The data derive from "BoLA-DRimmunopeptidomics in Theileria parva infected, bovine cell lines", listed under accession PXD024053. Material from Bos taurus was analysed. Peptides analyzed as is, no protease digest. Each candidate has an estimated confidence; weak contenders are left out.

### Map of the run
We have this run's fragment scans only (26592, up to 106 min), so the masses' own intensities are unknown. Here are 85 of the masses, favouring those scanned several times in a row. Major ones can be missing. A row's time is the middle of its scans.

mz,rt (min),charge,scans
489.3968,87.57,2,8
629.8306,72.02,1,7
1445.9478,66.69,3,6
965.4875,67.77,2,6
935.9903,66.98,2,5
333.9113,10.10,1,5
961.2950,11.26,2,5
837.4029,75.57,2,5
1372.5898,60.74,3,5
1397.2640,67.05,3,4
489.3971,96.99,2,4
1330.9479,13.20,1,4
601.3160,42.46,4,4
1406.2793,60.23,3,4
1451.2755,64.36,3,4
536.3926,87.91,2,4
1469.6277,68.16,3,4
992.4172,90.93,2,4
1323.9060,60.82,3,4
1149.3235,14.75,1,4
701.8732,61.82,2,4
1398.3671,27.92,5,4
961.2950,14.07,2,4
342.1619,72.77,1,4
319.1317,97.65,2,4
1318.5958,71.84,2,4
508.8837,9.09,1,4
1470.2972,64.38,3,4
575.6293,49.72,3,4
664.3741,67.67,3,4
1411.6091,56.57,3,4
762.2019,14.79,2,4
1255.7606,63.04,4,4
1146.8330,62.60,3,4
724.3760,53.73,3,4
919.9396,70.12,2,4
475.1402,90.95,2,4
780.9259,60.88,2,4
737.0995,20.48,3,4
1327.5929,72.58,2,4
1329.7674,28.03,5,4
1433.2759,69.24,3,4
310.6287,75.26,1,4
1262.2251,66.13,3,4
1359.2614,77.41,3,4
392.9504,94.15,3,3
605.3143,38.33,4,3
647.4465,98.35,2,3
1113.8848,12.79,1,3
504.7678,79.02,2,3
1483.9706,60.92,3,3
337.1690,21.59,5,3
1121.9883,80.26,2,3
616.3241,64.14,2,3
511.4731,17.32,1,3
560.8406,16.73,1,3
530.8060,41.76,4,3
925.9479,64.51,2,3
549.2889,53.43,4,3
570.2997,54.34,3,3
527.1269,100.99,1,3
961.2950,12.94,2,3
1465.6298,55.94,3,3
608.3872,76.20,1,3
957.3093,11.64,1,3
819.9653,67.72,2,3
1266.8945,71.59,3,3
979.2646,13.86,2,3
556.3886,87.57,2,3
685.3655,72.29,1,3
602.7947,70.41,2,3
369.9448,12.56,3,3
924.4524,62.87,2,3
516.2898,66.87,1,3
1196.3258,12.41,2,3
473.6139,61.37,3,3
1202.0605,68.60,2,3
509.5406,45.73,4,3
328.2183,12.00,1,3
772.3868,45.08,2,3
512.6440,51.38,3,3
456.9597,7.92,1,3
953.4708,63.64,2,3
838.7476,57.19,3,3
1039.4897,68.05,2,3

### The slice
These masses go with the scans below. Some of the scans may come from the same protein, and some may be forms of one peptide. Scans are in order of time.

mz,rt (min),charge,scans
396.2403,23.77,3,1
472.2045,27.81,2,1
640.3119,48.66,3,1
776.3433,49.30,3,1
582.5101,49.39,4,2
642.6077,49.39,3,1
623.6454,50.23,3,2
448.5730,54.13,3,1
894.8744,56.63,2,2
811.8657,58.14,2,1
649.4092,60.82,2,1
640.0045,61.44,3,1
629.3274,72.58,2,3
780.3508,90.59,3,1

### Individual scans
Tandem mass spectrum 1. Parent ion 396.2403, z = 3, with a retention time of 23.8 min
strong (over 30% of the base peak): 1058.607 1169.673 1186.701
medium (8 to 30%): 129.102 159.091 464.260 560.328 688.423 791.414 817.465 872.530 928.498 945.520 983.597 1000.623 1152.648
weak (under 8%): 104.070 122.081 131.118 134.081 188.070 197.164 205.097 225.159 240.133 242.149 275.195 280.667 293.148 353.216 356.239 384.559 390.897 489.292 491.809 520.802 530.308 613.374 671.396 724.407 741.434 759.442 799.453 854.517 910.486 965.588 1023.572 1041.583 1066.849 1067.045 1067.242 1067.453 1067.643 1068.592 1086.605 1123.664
Hits:
1. KLQEKARKW: 0.99
Peak identities: 205.097 = y1 | 489.292 = y3 | 560.328 = y4 | 280.667 = y4++ | 688.423 = y5 | 817.465 = y6 | 945.520 = y7 | 1058.607 = y8 | 854.517 = b7 | 491.809 = b8++ | 671.396 = y5-NH3 | 799.453 = y6-H2O | 928.498 = y7-NH3 | 464.260 = y7-H2O++ | 1041.583 = y8-NH3 | 520.802 = y8-H2O++ | 225.159 = b2-NH3 | 353.216 = b3-NH3 | 965.588 = b8-NH3 | 1186.701 = precursor | 242.149 = int LQ | 356.239 = int KAR | 159.091 = Imm-W

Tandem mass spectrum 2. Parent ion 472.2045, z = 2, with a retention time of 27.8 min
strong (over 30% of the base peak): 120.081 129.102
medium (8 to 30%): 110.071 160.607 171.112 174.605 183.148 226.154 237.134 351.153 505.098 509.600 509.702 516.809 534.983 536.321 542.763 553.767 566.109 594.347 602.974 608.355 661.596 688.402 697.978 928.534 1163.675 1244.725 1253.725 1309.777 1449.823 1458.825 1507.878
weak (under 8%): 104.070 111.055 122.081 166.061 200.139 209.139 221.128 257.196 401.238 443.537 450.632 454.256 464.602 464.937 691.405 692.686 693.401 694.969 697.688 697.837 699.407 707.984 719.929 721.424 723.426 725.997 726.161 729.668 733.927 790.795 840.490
Hits: not identified

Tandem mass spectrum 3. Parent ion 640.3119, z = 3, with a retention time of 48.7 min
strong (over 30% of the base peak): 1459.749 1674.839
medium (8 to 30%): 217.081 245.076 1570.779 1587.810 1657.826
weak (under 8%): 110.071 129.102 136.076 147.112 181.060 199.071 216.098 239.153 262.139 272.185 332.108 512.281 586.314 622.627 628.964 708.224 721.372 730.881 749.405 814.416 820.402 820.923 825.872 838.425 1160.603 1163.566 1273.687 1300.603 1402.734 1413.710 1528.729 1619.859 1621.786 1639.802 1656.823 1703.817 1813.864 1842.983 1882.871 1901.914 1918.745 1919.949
Hits:
1. DESQGEIYRSIEHLDK: 0.99
Peak identities: 147.112 = y1 | 262.139 = y2 | 512.281 = y4 | 1160.603 = y9 | 1273.687 = y10 | 1402.734 = y11 | 1459.749 = y12 | 1587.810 = y13 | 1674.839 = y14 | 245.076 = b2 | 332.108 = b3 | 129.102 = y1-H2O | 721.372 = y12-H2O++ | 1570.779 = y13-NH3 | 1656.823 = y14-H2O | 1657.826 = y14-NH3 | 217.081 = a2 | 216.098 = int SQ | 110.071 = Imm-H | 136.076 = Imm-Y

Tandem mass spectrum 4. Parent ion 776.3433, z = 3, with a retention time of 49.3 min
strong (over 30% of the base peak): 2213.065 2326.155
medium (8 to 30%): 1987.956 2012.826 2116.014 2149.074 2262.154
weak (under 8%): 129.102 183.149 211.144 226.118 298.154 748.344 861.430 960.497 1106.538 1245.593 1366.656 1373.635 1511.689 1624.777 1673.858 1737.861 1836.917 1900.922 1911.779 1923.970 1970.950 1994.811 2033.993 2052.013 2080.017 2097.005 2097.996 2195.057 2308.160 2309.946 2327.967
Hits:
1. WKTGMFERMSLQTDEDEHS: 0.60
Peak identities: 1911.779 = y16 | 2012.826 = y17 | 1994.811 = y17-H2O | 298.154 = b2-NH3

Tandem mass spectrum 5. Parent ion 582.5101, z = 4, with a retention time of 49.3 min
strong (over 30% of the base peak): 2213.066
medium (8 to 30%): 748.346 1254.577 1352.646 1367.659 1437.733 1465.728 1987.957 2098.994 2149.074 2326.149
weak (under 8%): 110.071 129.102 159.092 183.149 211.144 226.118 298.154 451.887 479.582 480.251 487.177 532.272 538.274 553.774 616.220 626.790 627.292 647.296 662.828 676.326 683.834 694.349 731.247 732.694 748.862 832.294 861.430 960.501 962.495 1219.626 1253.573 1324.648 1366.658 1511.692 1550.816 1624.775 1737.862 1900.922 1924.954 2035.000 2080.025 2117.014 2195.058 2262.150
Hits:
1. WKTGMFERMSLQTDEDEHS: 0.90
Peak identities: 487.177 = y4 | 616.220 = y5 | 731.247 = y6 | 832.294 = y7 | 1254.577 = b10 | 1367.659 = b11 | 298.154 = b2-NH3 | 110.071 = Imm-H | 159.092 = Imm-W

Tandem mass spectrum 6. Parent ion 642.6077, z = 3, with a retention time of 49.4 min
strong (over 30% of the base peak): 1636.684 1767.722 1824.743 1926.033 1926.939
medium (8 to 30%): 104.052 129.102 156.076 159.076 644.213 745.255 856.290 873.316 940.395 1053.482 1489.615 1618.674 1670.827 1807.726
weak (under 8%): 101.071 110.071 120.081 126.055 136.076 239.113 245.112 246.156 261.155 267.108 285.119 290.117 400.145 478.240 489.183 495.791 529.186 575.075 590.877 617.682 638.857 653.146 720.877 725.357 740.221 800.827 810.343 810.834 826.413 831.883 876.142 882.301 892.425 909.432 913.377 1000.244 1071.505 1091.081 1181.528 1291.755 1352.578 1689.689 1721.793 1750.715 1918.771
Hits:
1. TGMFERMSLQTDEDEH: 0.99
Peak identities: 156.076 = y1 | 285.119 = y2 | 400.145 = y3 | 529.186 = y4 | 644.213 = y5 | 745.255 = y6 | 873.316 = y7 | 1489.615 = y12 | 1636.684 = y13 | 1767.722 = y14 | 1824.743 = y15 | 159.076 = b2 | 290.117 = b3 | 940.395 = b8 | 1053.482 = b9 | 1181.528 = b10 | 267.108 = y2-H2O | 856.290 = y7-NH3 | 1618.674 = y13-H2O | 1750.715 = y14-NH3 | 1807.726 = y15-NH3 | 101.071 = Imm-Q | 104.052 = Imm-M | 110.071 = Imm-H | 120.081 = Imm-F

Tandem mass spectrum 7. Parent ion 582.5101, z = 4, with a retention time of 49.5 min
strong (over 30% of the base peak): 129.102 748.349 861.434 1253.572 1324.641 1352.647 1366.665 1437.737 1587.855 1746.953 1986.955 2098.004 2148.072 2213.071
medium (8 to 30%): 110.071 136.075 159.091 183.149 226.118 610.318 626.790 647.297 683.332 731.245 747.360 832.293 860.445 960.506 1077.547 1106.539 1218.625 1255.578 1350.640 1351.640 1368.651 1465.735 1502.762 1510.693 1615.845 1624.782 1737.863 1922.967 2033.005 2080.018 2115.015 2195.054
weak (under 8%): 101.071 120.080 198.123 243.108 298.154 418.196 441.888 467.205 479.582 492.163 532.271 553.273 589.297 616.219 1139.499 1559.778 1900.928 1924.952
The same precursor as scan 5 and at about the same time. Recurring here: scan 5's y5, y6 and y7.
Hits:
1. WKTGMFERMSLQTDEDEHS: 0.60
Peak identities: 243.108 = y2 | 616.219 = y5 | 731.245 = y6 | 832.293 = y7 | 298.154 = b2-NH3 | 1350.640 = b11-NH3 | 101.071 = Imm-Q | 110.071 = Imm-H | 120.080 = Imm-F | 159.091 = Imm-W | 1351.640 = b11-NH3 M+1
Probable co-eluting peptide: LPQSYLIHEHM[Oxidation]VITDRIEN, 4+, precursor 581.80. Ions: 589.297 = b5 | 747.360 = y6 | 860.445 = y7 | 1106.539 = y9 | 1218.625 = b10

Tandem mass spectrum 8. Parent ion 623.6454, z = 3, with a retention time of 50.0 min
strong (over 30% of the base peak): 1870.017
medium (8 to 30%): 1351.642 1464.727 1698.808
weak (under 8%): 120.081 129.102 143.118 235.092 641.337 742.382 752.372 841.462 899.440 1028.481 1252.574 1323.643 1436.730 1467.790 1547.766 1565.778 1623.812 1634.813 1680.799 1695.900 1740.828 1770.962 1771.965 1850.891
Hits:
1. KGAGAFGYFEVTHDITR: 0.90
Peak identities: 641.337 = y5 | 742.382 = y6 | 1740.828 = y16 | 752.372 = b8 | 899.440 = b9 | 1028.481 = b10 | 120.081 = b3-H2O++

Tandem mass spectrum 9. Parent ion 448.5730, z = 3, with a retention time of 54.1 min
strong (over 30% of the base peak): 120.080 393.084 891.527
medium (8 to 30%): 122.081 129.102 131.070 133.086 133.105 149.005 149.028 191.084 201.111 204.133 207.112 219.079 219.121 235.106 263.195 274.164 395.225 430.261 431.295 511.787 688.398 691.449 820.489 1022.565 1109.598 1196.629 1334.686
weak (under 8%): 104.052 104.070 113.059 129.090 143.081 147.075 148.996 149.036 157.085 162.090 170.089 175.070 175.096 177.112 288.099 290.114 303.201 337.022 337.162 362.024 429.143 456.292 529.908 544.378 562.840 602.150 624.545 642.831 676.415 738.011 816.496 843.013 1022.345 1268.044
Hits:
1. FSSMAEFLKVKG: 0.99
Peak identities: 204.133 = y2 | 303.201 = y3 | 431.295 = y4 | 544.378 = y5 | 691.449 = y6 | 820.489 = y7 | 891.527 = y8 | 1022.565 = y9 | 511.787 = y9++ | 1109.598 = y10 | 1196.629 = y11 | 235.106 = b2 | 207.112 = a2 | 147.075 = int SS-CO | 175.070 = int SS | 191.084 = int SM-CO | 219.079 = int SM | 290.114 = int SMA | 104.052 = Imm-M | 120.080 = Imm-F

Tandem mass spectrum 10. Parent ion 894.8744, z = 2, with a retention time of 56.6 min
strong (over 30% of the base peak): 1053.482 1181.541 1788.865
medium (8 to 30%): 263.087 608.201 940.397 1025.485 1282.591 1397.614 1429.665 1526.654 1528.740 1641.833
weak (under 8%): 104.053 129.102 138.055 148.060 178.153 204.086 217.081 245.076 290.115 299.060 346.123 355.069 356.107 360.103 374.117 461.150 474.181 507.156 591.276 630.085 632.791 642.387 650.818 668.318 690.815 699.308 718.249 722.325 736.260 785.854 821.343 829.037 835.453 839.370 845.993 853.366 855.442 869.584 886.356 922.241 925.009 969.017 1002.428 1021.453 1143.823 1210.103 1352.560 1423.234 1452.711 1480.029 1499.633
Relative to scan 6, this peptide measures about 137.07 Da lighter. Recurring here: scan 6's b3, b8, b9 and b10. Moved by the same mass: scan 6's y5 to 507.156 (y4 here), y6 to 608.201 (y5 here), y7 to 736.260 (y6 here), y12 to 1352.560 (y11 here), y13 to 1499.633 (y12 here).
Hits:
1. TGMFERMSLQTDEDE: 0.99
Peak identities: 148.060 = y1 | 263.087 = y2 | 507.156 = y4 | 608.201 = y5 | 736.260 = y6 | 1352.560 = y11 | 1499.633 = y12 | 290.115 = b3 | 722.325 = b6 | 853.366 = b7 | 940.397 = b8 | 1053.482 = b9 | 1181.541 = b10 | 591.276 = b10++ | 1282.591 = b11 | 1397.614 = b12 | 699.308 = b12++ | 1526.654 = b13 | 821.343 = b14++ | 245.076 = y2-H2O | 374.117 = y3-H2O | 718.249 = y6-H2O | 632.791 = b11-H2O++ | 1025.485 = a9 | 886.356 = precursor-NH3++ | 217.081 = int TD | 346.123 = int TDE | 360.103 = int DED | 461.150 = int TDED | 474.181 = int QTDE | 104.053 = Imm-M

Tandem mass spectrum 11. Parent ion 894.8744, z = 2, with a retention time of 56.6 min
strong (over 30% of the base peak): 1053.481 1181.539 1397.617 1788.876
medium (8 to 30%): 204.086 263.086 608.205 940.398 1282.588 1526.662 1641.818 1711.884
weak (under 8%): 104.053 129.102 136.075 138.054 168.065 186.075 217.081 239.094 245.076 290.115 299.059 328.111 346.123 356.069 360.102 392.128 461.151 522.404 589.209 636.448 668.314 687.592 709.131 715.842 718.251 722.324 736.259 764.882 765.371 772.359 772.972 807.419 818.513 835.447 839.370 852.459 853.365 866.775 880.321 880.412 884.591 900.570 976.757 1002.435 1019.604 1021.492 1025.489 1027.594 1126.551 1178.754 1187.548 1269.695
The same precursor as scan 10 and at about the same time. The peaks in common include scan 10's b9, b10, b11, b12, b13, y2, y5 and y6.
Hits:
1. TGMFERMSLQTDEDE: 0.99
Peak identities: 263.086 = y2 | 392.128 = y3 | 608.205 = y5 | 736.259 = y6 | 290.115 = b3 | 722.324 = b6 | 853.365 = b7 | 940.398 = b8 | 1053.481 = b9 | 1181.539 = b10 | 1282.588 = b11 | 1397.617 = b12 | 1526.662 = b13 | 245.076 = y2-H2O | 718.251 = y6-H2O | 1025.489 = a9 | 217.081 = int TD | 328.111 = int TDE-H2O | 346.123 = int TDE | 360.102 = int DED | 461.151 = int TDED | 104.053 = Imm-M

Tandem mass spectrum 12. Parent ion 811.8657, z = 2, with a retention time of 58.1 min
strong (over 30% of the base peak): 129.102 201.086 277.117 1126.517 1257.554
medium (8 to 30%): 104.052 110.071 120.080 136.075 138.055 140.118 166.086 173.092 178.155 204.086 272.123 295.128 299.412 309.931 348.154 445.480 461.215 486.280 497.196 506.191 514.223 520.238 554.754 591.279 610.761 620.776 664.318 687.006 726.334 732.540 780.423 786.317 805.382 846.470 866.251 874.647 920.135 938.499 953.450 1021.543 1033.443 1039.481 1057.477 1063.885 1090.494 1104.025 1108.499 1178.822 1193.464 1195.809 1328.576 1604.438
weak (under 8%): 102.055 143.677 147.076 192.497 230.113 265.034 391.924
Hits:
1. AEANQKYFSSMAEF: 0.99
Peak identities: 166.086 = y1 | 295.128 = y2 | 201.086 = b2 | 272.123 = b3 | 514.223 = b5 | 805.382 = b7 | 1039.481 = b9 | 1126.517 = b10 | 1257.554 = b11 | 277.117 = y2-H2O | 348.154 = y3-H2O | 610.761 = y10-NH3++ | 497.196 = b5-NH3 | 1108.499 = b10-H2O | 554.754 = b10-H2O++ | 173.092 = a2 | 102.055 = Imm-E | 104.052 = Imm-M | 120.080 = Imm-F | 136.075 = Imm-Y

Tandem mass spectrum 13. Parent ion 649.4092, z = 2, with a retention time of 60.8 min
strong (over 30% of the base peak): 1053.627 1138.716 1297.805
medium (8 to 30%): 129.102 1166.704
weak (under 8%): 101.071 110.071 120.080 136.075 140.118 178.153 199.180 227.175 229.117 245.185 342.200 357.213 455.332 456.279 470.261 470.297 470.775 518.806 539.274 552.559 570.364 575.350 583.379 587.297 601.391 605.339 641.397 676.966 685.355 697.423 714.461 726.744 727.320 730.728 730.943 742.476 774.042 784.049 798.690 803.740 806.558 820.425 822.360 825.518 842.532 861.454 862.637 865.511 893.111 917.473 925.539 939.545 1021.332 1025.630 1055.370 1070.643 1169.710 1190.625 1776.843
Hits:
1. KVEVQLKDLIL: 0.99
Peak identities: 245.185 = y2 | 601.391 = y5 | 842.532 = y7 | 1070.643 = y9 | 1169.710 = y10 | 357.213 = b3 | 456.279 = b4 | 697.423 = b6 | 825.518 = b7 | 470.775 = b8++ | 1053.627 = b9 | 1166.704 = b10 | 227.175 = y2-H2O | 583.379 = y5-H2O | 518.806 = b9-NH3++ | 575.350 = b10-NH3++ | 1025.630 = a9 | 1138.716 = a10 | 1297.805 = precursor | 342.200 = int DLI | 470.261 = int EVQL | 470.297 = int LKDL | 101.071 = Imm-Q

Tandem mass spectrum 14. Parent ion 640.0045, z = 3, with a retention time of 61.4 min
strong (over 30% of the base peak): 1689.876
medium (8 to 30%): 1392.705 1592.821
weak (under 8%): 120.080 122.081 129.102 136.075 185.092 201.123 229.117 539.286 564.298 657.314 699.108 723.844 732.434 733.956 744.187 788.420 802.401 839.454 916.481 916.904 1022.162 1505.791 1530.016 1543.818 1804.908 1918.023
Hits:
1. LDPSIFESLQKERVEAG: 0.99
Peak identities: 788.420 = y7 | 916.481 = y8 | 1392.705 = y12 | 1505.791 = y13 | 1592.821 = y14 | 1689.876 = y15 | 1804.908 = y16 | 229.117 = b2 | 802.401 = b7 | 1543.818 = b13 | 201.123 = a2 | 185.092 = int PS | 120.080 = Imm-F

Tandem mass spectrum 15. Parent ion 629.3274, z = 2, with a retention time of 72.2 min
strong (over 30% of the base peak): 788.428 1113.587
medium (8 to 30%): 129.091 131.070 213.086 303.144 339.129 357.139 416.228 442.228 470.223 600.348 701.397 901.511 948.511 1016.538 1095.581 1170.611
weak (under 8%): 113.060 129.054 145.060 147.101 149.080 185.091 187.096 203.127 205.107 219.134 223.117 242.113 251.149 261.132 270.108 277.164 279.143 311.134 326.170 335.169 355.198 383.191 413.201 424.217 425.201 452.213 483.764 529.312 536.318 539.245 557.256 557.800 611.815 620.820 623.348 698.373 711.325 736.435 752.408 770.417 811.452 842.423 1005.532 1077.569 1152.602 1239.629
Hits:
1. SGPDLSTAILHF: 0.99
Peak identities: 303.144 = y2 | 416.228 = y3 | 529.312 = y4 | 600.348 = y5 | 701.397 = y6 | 788.428 = y7 | 901.511 = y8 | 1016.538 = y9 | 1113.587 = y10 | 1170.611 = y11 | 145.060 = b2 | 242.113 = b3 | 357.139 = b4 | 470.223 = b5 | 557.256 = b6 | 842.423 = b9 | 770.417 = y7-H2O | 1095.581 = y10-H2O | 1152.602 = y11-H2O | 339.129 = b4-H2O | 452.213 = b5-H2O | 539.245 = b6-H2O | 711.325 = b8-H2O | 442.228 = a5 | 185.091 = int PD-CO | 213.086 = int PD | 251.149 = int LH | 270.108 = int GPD | 326.170 = int PDL | 383.191 = int GPDL | 413.201 = int PDLS

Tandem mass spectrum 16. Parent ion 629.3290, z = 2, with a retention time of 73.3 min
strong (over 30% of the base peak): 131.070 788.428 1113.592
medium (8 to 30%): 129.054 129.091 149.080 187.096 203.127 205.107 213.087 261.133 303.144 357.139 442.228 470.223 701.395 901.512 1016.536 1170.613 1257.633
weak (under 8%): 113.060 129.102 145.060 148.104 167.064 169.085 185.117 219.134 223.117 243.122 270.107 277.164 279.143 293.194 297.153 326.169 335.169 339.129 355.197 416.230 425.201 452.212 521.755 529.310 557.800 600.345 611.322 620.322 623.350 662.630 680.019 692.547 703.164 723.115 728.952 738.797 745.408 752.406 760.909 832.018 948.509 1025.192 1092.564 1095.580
The same precursor as scan 15. The peaks in common include that scan's y4, y5, y6, y7, y8, y9, y10 and y11.
Hits:
1. SGPDLSTAILHF: 0.99
Peak identities: 303.144 = y2 | 416.230 = y3 | 529.310 = y4 | 600.345 = y5 | 701.395 = y6 | 788.428 = y7 | 901.512 = y8 | 1016.536 = y9 | 1113.592 = y10 | 1170.613 = y11 | 145.060 = b2 | 357.139 = b4 | 470.223 = b5 | 1092.564 = b11 | 1095.580 = y10-H2O | 339.129 = b4-H2O | 452.212 = b5-H2O | 442.228 = a5 | 620.322 = precursor-H2O++ | 213.087 = int PD | 270.107 = int GPD | 326.169 = int PDL

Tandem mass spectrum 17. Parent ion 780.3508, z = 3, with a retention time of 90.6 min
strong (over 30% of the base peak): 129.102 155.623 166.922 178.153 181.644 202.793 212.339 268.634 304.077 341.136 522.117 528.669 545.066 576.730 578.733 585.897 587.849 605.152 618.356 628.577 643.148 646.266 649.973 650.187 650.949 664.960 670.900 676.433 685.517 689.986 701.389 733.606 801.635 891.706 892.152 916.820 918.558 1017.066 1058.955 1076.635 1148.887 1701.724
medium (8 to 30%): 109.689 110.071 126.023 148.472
Hits: none found

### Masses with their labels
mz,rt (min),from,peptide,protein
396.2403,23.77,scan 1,KLQEKARKW,PRPF8
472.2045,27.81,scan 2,not assigned,-
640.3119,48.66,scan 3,DESQGEIYRSIEHLDK,MEMO1
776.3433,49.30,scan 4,WKTGMFERMSLQTDEDEHS (uncertain),"MEMO1, if the peptide is right"
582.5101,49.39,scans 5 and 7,WKTGMFERMSLQTDEDEHS,MEMO1
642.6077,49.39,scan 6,TGMFERMSLQTDEDEH,MEMO1
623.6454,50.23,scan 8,KGAGAFGYFEVTHDITR,CAT
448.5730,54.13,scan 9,FSSMAEFLKVKG,PRPF31
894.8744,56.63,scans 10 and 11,TGMFERMSLQTDEDE,MEMO1
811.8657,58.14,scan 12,AEANQKYFSSMAEF,PRPF31
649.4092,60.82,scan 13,KVEVQLKDLIL,PRPF8
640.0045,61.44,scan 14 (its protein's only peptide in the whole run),LDPSIFESLQKERVEAG,RUVBL1 (rests on one peptide)
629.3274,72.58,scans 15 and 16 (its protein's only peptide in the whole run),SGPDLSTAILHF,MGST1 (rests on one peptide)
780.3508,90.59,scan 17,not assigned,-

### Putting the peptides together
- Scans 1 and 13: 2 peptides of Pre-mRNA-processing-splicing factor 8 (PRPF8, A7Z025). These scans cover residues 29-37 and 1978-1988 of its 2335 residues.
- Scans 3, 5, 6, 10 and 11: 4 peptides of Protein MEMO1 (MEMO1, Q2HJH7). These scans cover residues 114-132 and 203-218 of its 285 residues. Scans 4 and 7 may belong here too.
- Scans 9 and 12: 2 peptides of U4/U6 small nuclear ribonucleoprotein Prp31 (PRPF31, A0AAA9RX95). These scans cover residues 503-521 of its 529 residues.